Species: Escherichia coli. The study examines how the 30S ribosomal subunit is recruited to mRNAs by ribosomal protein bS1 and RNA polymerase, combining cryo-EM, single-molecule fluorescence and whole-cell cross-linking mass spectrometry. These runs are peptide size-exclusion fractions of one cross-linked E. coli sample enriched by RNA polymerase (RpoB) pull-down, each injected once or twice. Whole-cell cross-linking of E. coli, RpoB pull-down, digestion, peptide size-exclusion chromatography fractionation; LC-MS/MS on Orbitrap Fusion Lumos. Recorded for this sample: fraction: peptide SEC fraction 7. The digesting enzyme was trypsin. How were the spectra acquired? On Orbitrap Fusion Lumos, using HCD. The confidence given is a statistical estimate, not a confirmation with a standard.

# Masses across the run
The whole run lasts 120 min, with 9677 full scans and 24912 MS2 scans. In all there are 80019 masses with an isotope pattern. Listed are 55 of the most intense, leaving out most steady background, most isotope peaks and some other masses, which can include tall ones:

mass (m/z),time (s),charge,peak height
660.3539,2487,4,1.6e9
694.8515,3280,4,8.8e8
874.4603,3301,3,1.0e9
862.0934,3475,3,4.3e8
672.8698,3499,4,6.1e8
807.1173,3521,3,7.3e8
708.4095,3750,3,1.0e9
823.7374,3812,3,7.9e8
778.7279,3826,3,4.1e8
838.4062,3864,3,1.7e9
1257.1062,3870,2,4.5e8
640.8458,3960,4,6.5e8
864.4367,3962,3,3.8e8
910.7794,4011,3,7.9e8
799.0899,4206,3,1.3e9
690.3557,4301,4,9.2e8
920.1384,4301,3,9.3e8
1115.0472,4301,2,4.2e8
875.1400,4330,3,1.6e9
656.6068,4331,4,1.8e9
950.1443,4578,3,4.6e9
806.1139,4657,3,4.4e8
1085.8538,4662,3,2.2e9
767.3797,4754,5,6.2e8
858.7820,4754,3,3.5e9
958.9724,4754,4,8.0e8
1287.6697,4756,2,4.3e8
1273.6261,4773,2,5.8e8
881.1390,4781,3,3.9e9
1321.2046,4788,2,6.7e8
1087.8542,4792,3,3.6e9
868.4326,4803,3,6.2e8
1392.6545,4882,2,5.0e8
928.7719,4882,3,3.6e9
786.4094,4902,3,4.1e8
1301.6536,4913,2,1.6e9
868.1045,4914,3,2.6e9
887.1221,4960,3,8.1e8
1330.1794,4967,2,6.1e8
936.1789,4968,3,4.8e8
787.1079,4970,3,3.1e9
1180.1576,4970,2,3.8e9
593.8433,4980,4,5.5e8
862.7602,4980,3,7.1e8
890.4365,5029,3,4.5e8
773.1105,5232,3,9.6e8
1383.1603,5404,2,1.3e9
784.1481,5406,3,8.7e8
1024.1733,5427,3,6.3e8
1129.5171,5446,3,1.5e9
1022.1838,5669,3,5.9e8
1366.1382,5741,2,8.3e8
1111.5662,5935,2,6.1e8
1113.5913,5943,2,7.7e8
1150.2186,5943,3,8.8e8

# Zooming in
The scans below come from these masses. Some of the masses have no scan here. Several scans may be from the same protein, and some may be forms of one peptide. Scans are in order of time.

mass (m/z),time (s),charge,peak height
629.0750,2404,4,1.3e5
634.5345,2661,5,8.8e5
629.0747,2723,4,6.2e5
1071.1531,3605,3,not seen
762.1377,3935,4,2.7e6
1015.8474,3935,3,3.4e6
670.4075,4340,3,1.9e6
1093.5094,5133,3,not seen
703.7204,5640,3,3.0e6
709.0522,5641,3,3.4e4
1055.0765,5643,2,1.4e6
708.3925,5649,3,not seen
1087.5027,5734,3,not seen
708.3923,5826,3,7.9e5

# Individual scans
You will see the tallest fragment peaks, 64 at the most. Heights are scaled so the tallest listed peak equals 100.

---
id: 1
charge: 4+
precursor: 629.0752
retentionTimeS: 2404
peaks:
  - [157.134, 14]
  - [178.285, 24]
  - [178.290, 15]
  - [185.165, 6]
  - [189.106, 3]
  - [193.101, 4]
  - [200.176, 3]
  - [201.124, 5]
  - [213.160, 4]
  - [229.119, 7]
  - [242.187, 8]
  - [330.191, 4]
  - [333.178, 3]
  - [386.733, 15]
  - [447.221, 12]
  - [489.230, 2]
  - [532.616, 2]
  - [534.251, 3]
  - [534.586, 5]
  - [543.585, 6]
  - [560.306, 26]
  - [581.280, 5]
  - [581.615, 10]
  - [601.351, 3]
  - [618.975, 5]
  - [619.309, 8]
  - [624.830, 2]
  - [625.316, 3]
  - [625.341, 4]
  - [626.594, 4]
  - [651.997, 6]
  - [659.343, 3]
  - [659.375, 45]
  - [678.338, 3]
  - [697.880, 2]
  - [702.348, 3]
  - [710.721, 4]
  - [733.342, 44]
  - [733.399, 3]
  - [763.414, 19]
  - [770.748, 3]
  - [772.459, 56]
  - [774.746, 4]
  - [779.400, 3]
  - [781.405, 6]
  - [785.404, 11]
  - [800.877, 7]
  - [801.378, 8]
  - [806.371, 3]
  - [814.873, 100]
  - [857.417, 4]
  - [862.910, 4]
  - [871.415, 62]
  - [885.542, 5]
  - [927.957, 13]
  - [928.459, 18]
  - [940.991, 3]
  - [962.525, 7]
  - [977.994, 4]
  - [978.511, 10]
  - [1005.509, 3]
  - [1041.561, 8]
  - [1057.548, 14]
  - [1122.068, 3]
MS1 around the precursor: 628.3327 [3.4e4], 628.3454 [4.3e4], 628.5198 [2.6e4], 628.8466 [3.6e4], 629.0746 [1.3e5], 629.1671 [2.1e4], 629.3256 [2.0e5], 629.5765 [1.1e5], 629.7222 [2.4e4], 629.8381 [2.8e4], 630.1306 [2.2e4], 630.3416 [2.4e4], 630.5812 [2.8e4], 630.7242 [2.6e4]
Fragment ions: int IV-CO = 185.165, int IV = 213.160, y6++ = 330.191, y3 = 333.178, y7++ = 386.733, y4 = 447.221, b13+++ = 489.230, b14+++ = 543.585, y5 = 560.306, b15+++ = 581.280, b15+++ isotope = 581.615, b16+++ = 618.975, b16+++ isotope = 619.309, b5-H2O = 625.316, b17+++ = 651.997, y6 = 659.375, b13++ = 733.342, y7 = 772.459, b14++ = 814.873, b15-NH3++ = 862.910, b15++ = 871.415, y8 = 885.542, b16++ = 927.957, b16++ isotope = 928.459
Interpretation: HKAE(me)YTPHVDTGDYIIVLNADK
Chance of being right: 0.25
Other candidates: another sequence or form, 0.75
Protein: Large ribosomal subunit protein uL13 (rplM, P0AA12), if the peptide is right

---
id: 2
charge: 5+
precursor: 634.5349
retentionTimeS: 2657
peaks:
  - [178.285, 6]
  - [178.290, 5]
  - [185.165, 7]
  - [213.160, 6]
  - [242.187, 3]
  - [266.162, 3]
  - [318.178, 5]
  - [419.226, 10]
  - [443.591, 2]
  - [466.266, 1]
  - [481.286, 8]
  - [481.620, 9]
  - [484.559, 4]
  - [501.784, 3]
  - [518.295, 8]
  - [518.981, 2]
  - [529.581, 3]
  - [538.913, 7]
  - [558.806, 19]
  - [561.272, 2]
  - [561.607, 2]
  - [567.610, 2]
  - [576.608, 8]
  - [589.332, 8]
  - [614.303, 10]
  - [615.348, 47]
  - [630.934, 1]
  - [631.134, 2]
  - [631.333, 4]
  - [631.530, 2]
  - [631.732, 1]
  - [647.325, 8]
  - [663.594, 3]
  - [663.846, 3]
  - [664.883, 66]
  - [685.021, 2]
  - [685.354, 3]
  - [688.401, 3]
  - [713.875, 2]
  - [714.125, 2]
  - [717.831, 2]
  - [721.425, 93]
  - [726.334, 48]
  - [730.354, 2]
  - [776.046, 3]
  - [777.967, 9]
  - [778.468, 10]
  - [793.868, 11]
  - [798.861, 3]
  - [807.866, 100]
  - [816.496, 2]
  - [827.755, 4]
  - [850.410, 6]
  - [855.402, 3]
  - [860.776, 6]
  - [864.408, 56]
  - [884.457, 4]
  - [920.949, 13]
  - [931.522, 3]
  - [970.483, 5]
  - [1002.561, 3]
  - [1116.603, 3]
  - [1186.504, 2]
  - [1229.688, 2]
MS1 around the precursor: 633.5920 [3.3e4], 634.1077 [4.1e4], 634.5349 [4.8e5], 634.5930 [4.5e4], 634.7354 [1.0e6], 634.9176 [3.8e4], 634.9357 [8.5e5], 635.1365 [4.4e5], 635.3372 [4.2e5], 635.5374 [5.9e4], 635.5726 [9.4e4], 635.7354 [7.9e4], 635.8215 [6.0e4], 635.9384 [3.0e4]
Fragment ions: int IV-CO = 185.165, int IV = 213.160, b2 = 266.162, y3 = 318.178, y4 = 419.226, y13+++ = 443.591, y9++ = 466.266, y14+++ = 481.286, y14+++ isotope = 481.620, b13+++ = 484.559, y10++ = 501.784, y5 = 518.295, y15+++ = 518.981, b14+++ = 538.913, y11++ = 558.806, b15+++ = 576.608, y6 = 589.332, b16+++ = 614.303, y12++ = 615.348, prec-H2O^5 = 630.934, prec-NH3^5 = 631.134, prec-NH3^5 isotope = 631.333, prec-NH3^5 2nd isotope = 631.530, prec-NH3^5 3rd isotope = 631.732, b17+++ = 647.325, y13++ = 664.883, b18+++ = 685.021, b18+++ isotope = 685.354, y7 = 688.401, y14++ = 721.425, b13++ = 726.334, b6 = 730.354, y15++ = 777.967, y15++ isotope = 778.468, b14-H2O++ = 798.861, b14++ = 807.866, y8 = 816.496, b22+++ = 827.755, b15-H2O++ = 855.402, b23+++ = 860.776, b15++ = 864.408, b24+++ = 884.457, b16++ = 920.949, y9 = 931.522, b17++ = 970.483, y10 = 1002.561, y11 = 1116.603, y12 = 1229.688
Interpretation: HKAEYTPHVDTGDYIIVLNADKVAVTGNK
Chance of being right: 0.99
Protein: Large ribosomal subunit protein uL13 (rplM, P0AA12)

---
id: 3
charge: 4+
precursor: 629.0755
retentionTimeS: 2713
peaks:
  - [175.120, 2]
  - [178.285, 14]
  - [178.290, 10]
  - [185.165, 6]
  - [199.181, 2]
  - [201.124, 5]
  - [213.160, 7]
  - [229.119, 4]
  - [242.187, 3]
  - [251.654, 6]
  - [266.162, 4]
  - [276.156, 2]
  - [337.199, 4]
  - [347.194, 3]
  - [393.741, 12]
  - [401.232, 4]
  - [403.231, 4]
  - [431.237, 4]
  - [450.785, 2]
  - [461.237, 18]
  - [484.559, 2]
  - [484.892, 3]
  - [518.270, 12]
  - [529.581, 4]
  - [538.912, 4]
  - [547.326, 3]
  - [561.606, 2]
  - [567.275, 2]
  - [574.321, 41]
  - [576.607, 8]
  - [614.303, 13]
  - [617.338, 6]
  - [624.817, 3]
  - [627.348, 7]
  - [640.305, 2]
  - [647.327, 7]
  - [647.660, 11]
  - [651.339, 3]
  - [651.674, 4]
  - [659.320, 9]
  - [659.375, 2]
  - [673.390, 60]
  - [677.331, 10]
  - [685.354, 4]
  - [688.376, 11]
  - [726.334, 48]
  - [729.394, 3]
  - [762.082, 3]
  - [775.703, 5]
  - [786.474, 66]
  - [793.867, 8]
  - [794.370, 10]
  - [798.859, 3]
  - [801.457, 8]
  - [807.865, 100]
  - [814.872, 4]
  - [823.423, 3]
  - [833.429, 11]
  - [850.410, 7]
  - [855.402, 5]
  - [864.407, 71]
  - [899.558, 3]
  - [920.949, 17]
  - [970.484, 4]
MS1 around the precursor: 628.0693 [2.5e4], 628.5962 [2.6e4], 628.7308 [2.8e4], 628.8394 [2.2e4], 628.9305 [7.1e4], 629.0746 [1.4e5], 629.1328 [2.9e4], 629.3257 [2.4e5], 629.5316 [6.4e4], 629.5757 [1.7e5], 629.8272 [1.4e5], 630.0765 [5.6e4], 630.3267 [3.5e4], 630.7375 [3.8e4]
Fragment ions: -
Interpretation: no reliable match

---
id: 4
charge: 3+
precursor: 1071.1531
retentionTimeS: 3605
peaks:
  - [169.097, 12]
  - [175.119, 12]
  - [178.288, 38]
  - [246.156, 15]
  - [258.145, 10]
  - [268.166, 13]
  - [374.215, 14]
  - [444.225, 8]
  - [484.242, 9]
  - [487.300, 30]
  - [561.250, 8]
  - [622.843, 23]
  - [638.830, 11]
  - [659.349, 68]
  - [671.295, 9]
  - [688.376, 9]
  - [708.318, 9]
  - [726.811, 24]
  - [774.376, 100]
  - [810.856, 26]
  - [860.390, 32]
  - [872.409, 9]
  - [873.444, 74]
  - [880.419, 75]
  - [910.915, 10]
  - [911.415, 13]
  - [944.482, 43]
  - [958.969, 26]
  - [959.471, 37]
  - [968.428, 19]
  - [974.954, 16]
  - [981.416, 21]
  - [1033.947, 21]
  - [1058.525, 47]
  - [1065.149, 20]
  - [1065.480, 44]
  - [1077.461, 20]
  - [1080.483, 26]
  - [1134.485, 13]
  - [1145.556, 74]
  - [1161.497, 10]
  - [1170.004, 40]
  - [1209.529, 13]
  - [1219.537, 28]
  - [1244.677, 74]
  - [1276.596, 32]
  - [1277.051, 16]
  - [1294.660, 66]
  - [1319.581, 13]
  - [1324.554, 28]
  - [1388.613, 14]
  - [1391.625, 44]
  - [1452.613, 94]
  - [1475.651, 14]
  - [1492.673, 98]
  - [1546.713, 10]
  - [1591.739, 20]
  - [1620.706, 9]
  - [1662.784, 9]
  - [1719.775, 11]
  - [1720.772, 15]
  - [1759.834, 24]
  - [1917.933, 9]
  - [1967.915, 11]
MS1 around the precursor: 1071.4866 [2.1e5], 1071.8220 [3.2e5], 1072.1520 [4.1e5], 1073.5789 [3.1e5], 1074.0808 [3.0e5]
Fragment ions: int PA = 169.097, y1 = 175.119, y2 = 246.156, int PAV = 268.166, y3 = 374.215, int PAVTD = 484.242, y4 = 487.300, b4 = 561.250, y6 = 659.349, b5 = 708.318, b12++ = 726.811, y7 = 774.376, b14++ = 810.856, b15++ = 860.390, y8 = 873.444, y17++ = 880.419, b16++ = 910.915, b16++ isotope = 911.415, y9 = 944.482, b17++ = 968.428, b8 = 981.416, b18++ = 1033.947, y10 = 1058.525, prec-H2O+++ = 1065.149, prec-NH3+++ = 1065.480, b19++ = 1077.461, b9 = 1080.483, b20++ = 1134.485, y11 = 1145.556, b21-NH3++ = 1161.497, b21++ = 1170.004, b10 = 1209.529, b22++ = 1219.537, y12 = 1276.596, b23++ = 1277.051, b11 = 1324.554, b12-CH4SO = 1388.613, y13 = 1391.625, b12 = 1452.613, y14-NH3 = 1475.651, y14 = 1492.673, y15 = 1591.739, b14 = 1620.706, y16 = 1662.784, b15 = 1719.775, b15 isotope = 1720.772, y17 = 1759.834
Interpretation: YM(ox)HLFSGEVEDQPAVTDMSNAVDGDLQAR
Chance of being right: 0.99
Protein: UPF0502 protein YceH (yceH, P29217)

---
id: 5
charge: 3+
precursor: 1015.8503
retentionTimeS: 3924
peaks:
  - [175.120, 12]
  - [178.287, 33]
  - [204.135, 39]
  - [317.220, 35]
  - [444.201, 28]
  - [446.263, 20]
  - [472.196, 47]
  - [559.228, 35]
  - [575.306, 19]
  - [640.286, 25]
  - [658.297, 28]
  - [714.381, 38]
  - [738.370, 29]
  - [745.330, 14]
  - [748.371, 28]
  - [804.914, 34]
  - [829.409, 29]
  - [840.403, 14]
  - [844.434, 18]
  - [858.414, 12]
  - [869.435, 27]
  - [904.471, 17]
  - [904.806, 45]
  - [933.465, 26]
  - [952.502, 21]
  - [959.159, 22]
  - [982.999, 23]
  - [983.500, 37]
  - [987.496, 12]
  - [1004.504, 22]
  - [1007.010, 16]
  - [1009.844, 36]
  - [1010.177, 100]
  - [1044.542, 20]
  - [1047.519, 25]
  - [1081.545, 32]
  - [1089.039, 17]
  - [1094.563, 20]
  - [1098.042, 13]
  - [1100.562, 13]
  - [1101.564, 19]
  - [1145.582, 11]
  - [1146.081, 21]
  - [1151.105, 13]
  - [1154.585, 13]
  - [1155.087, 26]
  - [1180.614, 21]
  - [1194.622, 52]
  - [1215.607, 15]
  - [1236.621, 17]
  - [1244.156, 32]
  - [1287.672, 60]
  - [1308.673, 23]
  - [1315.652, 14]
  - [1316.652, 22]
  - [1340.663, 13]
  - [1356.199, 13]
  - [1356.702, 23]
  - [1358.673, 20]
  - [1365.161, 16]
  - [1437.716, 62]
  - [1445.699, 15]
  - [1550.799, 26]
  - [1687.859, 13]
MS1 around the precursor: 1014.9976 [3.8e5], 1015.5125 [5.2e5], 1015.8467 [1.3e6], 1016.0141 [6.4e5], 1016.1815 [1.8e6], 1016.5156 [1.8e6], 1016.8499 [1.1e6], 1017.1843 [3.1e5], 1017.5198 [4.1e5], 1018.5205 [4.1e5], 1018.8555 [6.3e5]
Fragment ions: y2 = 204.135, y3 = 317.220, a4 = 444.201, y4 = 446.263, b4 = 472.196, b5 = 559.228, y5 = 575.306, b6-H2O = 640.286, b6 = 658.297, y6 = 738.370, b7 = 745.330, b14++ = 748.371, b15++ = 804.914, b8-H2O = 840.403, y14++ = 844.434, b8 = 858.414, b16++ = 869.435, y24+++ = 904.471, y24+++ isotope = 904.806, b17++ = 933.465, y8 = 952.502, b18++ = 982.999, b18++ isotope = 983.500, y17++ = 987.496, prec-H2O+++ = 1009.844, prec-NH3+++ = 1010.177, b19++ = 1047.519, y9 = 1081.545, b20-H2O++ = 1089.039, y19++ = 1094.563, b20++ = 1098.042, b21-H2O++ = 1145.582, b21-NH3++ = 1146.081, y20++ = 1151.105, b21++ = 1154.585, b21++ isotope = 1155.087, y10 = 1180.614, y21++ = 1194.622, y22++ = 1244.156, y23++ = 1287.672, y11 = 1308.673, b13-H2O = 1340.663, y24++ = 1356.199, y24++ isotope = 1356.702, b13 = 1358.673, b24++ = 1365.161, y12 = 1437.716, y13 = 1550.799, y14 = 1687.859
Interpretation: GNYHSVSITINATHIEQVETLYEELGK
Chance of being right: 0.99
Protein: UPF0250 protein YbeD (ybeD, P0A8J6)

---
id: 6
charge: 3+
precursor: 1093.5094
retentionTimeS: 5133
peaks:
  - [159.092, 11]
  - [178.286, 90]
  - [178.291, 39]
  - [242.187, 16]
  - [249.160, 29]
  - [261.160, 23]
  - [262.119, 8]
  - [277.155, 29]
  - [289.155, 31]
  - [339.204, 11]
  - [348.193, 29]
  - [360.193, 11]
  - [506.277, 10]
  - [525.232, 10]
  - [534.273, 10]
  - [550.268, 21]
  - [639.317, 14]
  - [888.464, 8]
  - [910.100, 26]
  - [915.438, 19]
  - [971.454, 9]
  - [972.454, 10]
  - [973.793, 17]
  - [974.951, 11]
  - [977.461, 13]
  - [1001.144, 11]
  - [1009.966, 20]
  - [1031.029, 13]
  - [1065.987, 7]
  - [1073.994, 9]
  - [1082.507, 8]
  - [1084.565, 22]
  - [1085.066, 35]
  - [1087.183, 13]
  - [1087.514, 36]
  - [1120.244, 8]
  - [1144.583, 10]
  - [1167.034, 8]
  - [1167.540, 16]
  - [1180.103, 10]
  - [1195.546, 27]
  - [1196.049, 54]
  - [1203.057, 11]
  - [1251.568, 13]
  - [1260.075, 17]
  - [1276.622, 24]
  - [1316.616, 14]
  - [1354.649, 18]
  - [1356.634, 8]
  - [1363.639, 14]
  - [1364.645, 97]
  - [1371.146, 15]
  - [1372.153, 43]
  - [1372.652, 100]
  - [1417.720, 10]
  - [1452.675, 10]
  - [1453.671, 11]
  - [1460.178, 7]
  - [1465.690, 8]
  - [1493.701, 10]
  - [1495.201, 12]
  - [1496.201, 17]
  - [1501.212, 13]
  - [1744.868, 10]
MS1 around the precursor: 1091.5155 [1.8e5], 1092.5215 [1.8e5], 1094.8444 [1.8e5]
Fragment ions: prec-H2O+++ = 1087.514, y20++ = 1144.583, y21++ = 1180.103, y24++ = 1354.649
Interpretation: MYEFSDM(ox)AEVESTLEQLANREDGPFVVR
Chance of being right: 0.55
Other candidates: another sequence or form, 0.45
Protein: UPF0502 protein YceH (yceH, P29217), if the peptide is right

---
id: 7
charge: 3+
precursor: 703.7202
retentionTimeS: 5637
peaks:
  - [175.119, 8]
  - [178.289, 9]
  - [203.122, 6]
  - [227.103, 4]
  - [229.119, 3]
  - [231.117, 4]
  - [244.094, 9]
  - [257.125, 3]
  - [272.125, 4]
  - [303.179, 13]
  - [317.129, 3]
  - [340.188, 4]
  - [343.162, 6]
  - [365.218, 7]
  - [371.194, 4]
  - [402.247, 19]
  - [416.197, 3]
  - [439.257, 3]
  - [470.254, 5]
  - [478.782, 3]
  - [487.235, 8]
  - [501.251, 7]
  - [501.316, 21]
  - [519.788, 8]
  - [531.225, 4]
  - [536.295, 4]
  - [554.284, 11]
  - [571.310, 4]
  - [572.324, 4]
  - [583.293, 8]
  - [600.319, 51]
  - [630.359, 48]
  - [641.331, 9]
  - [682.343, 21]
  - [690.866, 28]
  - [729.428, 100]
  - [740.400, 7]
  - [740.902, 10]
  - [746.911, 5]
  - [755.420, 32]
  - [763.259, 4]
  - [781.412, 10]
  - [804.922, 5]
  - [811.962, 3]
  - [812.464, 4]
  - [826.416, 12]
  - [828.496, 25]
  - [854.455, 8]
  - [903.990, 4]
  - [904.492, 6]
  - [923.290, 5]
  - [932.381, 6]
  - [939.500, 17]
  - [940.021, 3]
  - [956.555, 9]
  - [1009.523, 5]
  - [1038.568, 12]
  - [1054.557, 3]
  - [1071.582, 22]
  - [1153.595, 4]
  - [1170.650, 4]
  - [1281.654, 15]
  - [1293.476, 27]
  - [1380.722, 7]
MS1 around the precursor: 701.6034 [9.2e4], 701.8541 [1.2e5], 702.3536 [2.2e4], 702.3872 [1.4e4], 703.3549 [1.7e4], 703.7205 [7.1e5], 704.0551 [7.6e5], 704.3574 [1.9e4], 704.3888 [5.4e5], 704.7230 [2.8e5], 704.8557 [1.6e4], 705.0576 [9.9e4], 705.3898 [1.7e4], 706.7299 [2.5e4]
Fragment ions: y1 = 175.119, a2 = 203.122, int PE = 227.103, int VE = 229.119, b2 = 231.117, int DQ = 244.094, int GQA = 257.125, y2 = 303.179, int MGQ = 317.129, int LPE = 340.188, int VDQ = 343.162, y6++ = 365.218, y3 = 402.247, b4 = 416.197, int PELV = 439.257, y8++ = 478.782, b5 = 487.235, y4 = 501.316, y9++ = 536.295, int PELVD = 554.284, a6 = 572.324, b6-NH3 = 583.293, b6 = 600.319, y5 = 630.359, int PELVDQ = 682.343, y6 = 729.428, y13-NH3++ = 746.911, y13++ = 755.420, y14++ = 811.962, y14++ isotope = 812.464, b8 = 826.416, y7 = 828.496, b9 = 939.500, y17++ = 940.021, y8 = 956.555, b10 = 1038.568, y9-NH3 = 1054.557, y9 = 1071.582, b11 = 1153.595, y10 = 1170.650, b12 = 1281.654, b13 = 1380.722
Interpretation: VMGQALPELVDQVVEVVQR
Chance of being right: 0.99
Protein: UPF0250 protein YbeD (ybeD, P0A8J6)

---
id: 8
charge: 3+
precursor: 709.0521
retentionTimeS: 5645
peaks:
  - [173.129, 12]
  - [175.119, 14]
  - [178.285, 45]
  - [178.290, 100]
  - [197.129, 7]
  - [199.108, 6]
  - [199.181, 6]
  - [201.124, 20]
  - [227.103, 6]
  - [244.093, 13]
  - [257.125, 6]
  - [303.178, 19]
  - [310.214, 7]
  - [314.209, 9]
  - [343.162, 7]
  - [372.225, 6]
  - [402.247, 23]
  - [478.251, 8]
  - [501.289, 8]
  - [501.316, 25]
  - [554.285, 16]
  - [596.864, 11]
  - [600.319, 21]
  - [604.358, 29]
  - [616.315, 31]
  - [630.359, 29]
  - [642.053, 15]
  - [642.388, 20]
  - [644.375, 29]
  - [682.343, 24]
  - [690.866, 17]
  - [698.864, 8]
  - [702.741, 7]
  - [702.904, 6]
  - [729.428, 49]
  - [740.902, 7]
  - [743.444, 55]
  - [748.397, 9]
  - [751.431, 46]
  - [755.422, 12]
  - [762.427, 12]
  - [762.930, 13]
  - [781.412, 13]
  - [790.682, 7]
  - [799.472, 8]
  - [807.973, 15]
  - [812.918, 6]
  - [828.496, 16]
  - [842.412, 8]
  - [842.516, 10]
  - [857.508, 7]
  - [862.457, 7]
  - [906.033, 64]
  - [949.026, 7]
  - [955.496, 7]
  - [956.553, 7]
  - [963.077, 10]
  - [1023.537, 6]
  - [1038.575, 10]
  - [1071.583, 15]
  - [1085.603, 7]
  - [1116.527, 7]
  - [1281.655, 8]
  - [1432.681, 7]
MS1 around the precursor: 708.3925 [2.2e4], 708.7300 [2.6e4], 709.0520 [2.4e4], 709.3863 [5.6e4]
Against scan 7, the neutral mass is about 16.00 Da heavier. The peaks in common include that scan's y3, y4, y5, y6, y7, y8, y9 and y13++. Shifted by that mass: that scan's b6 to 616.315, b8 to 842.412, b9 to 955.496.
Fragment ions: y1 = 175.119, int GQA = 257.125, y2 = 303.178, int VDQ = 343.162, y3 = 402.247, y4 = 501.316, int PELVD = 554.285, b6 = 616.315, y5 = 630.359, int PELVDQ = 682.343, y6 = 729.428, y13++ = 755.422, y7 = 828.496, b8 = 842.412, b9 = 955.496, y8 = 956.553, y9 = 1071.583
Interpretation: VM(ox)GQALPELVDQVVEVVQR
Chance of being right: 0.99
Protein: UPF0250 protein YbeD (ybeD, P0A8J6)

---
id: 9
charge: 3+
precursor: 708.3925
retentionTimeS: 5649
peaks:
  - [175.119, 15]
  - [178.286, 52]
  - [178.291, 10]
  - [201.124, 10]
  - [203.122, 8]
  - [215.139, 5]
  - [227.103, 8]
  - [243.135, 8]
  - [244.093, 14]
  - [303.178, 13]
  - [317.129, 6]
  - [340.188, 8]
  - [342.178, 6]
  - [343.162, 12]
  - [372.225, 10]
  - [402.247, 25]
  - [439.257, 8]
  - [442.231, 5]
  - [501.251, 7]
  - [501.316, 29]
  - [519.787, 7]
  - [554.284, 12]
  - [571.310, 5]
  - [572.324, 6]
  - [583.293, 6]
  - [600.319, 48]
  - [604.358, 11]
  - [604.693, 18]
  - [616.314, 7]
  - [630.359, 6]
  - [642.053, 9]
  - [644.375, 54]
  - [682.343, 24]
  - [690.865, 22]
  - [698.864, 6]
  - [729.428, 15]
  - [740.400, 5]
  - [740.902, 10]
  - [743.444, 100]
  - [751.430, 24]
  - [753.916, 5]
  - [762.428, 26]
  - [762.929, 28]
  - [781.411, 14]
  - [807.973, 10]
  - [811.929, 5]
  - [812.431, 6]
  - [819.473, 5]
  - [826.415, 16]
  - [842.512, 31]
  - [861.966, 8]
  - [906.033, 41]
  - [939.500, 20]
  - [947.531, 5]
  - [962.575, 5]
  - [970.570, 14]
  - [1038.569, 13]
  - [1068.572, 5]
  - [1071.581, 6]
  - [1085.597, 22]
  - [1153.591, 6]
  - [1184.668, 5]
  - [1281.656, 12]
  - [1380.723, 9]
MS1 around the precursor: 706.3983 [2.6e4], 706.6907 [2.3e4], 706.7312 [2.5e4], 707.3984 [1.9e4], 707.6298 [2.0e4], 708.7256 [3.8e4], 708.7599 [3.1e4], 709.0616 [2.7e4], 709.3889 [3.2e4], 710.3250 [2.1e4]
Relative to scan 7, this peptide measures about 14.02 Da heavier. The peaks in common include scan 7's b10, b11, b12, b13, y1, y2, y3 and y4. Shifted by that mass, divided by the ion's charge: that scan's y5 to 644.375, y6 to 743.444, y6++ to 372.225, y7 to 842.512, y8 to 970.570.
Fragment ions: y1 = 175.119, a2 = 203.122, int EL-CO = 215.139, int PE = 227.103, int EL = 243.135, int DQ = 244.093, y2 = 303.178, int MGQ = 317.129, int LPE = 340.188, int VDQ = 343.162, y6++ = 372.225, y3 = 402.247, int PELV = 439.257, int VDQV = 442.231, y4 = 501.316, int PELVD = 554.284, a6 = 572.324, b6-NH3 = 583.293, b6 = 600.319, y5 = 644.375, int PELVDQ = 682.343, y6 = 743.444, y13-NH3++ = 753.916, y13++ = 762.428, y13++ isotope = 762.929, b8 = 826.415, y7 = 842.512, b9 = 939.500, y8 = 970.570, b10 = 1038.569, y9-NH3 = 1068.572, y9 = 1085.597, b11 = 1153.591, y10 = 1184.668, b12 = 1281.656, b13 = 1380.723
Interpretation: VMGQALPELVDQVVE(me)VVQR
Chance of being right: 0.90
Protein: UPF0250 protein YbeD (ybeD, P0A8J6)

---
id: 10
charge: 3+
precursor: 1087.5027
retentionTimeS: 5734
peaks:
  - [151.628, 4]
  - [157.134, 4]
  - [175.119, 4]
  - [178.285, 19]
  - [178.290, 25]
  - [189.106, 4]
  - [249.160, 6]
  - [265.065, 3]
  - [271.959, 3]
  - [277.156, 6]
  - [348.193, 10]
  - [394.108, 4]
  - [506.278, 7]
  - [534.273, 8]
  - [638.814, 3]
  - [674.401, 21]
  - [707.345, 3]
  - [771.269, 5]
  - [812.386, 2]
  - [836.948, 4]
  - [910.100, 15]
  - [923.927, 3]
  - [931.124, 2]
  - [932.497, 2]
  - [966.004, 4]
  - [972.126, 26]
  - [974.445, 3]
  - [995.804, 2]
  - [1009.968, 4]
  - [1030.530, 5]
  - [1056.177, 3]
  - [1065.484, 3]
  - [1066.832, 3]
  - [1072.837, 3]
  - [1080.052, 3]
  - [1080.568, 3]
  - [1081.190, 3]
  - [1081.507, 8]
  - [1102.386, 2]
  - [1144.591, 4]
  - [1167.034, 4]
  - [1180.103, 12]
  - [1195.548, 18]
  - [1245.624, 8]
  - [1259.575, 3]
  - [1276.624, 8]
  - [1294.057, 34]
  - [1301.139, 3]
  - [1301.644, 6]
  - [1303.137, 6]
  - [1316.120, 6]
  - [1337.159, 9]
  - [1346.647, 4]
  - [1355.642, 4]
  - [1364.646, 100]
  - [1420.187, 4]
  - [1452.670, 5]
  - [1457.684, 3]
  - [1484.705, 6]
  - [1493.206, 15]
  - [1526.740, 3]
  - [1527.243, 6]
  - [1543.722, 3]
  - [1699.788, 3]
Fragment ions: y1 = 175.119, y6 = 674.401, b6 = 771.269, y17++ = 966.004, y18++ = 1030.530, y19++ = 1080.052, prec-H2O+++ = 1081.507, b9 = 1102.386, y20++ = 1144.591, y21++ = 1180.103, y22++ = 1245.624, b22++ = 1294.057, y23++ = 1303.137, y24++ = 1346.647, y25++ = 1420.187
Interpretation: M(ox)YE(-h2o)FSDMAEVESTLEQLANREDGPFVVR
Chance of being right: 0.35
Other candidates: another sequence or form, 0.65
Protein: UPF0502 protein YceH (yceH, P29217), if the peptide is right

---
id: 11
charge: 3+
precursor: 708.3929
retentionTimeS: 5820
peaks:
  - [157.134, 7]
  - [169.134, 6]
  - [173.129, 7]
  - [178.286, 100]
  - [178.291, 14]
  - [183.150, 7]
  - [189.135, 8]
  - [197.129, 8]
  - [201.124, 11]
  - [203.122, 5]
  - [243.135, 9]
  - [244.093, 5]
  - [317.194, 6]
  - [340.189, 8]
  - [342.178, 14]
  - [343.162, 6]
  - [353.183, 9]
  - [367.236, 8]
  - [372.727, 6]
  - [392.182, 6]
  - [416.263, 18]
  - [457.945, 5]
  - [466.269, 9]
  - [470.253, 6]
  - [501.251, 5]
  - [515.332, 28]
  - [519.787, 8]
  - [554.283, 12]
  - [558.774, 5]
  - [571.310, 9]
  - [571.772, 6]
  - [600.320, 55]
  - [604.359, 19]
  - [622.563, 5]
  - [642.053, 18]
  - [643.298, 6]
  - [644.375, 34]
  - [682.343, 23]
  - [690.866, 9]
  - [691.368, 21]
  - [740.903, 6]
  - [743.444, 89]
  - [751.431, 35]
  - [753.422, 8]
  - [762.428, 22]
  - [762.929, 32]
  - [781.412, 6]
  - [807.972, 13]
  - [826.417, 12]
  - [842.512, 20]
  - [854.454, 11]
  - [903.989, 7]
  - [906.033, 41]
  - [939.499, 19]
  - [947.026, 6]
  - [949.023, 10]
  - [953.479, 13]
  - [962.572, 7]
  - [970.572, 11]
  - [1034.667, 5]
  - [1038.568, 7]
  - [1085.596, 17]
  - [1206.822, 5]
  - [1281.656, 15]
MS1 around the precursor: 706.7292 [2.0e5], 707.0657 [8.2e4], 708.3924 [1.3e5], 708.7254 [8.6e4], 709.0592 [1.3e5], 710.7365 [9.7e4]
The same precursor as scan 9, but 3 min later. A modification may sit on another residue here, which would move the fragments between the two sites. The peaks in common include scan 9's b10, b12, y5, y6, y7, y8, y9 and y13++.
Fragment ions: y1 = 189.135, a2 = 203.122, y2 = 317.194, int LPE = 340.189, int VDQ = 343.162, y3 = 416.263, y4 = 515.332, int PELVD = 554.283, b6 = 600.320, y5 = 644.375, int PELVDQ = 682.343, y6 = 743.444, y13-H2O++ = 753.422, y13++ = 762.428, y13++ isotope = 762.929, b8 = 826.417, y7 = 842.512, b9 = 939.499, y17++ = 947.026, y8 = 970.572, b10 = 1038.568, y9 = 1085.596, b12 = 1281.656
Interpretation: VMGQALPELVDQVVEVVQR(me)
Chance of being right: 0.90
Protein: UPF0250 protein YbeD (ybeD, P0A8J6)

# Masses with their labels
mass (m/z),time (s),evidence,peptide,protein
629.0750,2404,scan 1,HKAE(me)YTPHVDTGDYIIVLNADK (only a guess),"rplM, if the peptide is right"
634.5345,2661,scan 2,HKAEYTPHVDTGDYIIVLNADKVAVTGNK,rplM
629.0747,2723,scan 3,unassigned,-
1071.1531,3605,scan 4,YM(ox)HLFSGEVEDQPAVTDMSNAVDGDLQAR,yceH
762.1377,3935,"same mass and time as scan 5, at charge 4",GNYHSVSITINATHIEQVETLYEELGK,ybeD
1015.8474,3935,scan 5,GNYHSVSITINATHIEQVETLYEELGK,ybeD
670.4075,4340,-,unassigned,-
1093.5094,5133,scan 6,MYEFSDM(ox)AEVESTLEQLANREDGPFVVR (uncertain),"yceH, if the peptide is right"
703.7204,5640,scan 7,VMGQALPELVDQVVEVVQR,ybeD
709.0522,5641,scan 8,VM(ox)GQALPELVDQVVEVVQR,ybeD
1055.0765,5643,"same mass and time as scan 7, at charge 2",VMGQALPELVDQVVEVVQR,ybeD
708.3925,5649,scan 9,VMGQALPELVDQVVE(me)VVQR,ybeD
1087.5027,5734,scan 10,M(ox)YE(-h2o)FSDMAEVESTLEQLANREDGPFVVR (only a guess),"yceH, if the peptide is right"
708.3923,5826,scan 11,VMGQALPELVDQVVEVVQR(me),ybeD

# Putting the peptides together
- Scans 5, 7, 8, 9 and 11: 2 peptides of UPF0250 protein YbeD (ybeD, P0A8J6). These scans cover residues 19-37 and 53-79 of its 87 residues.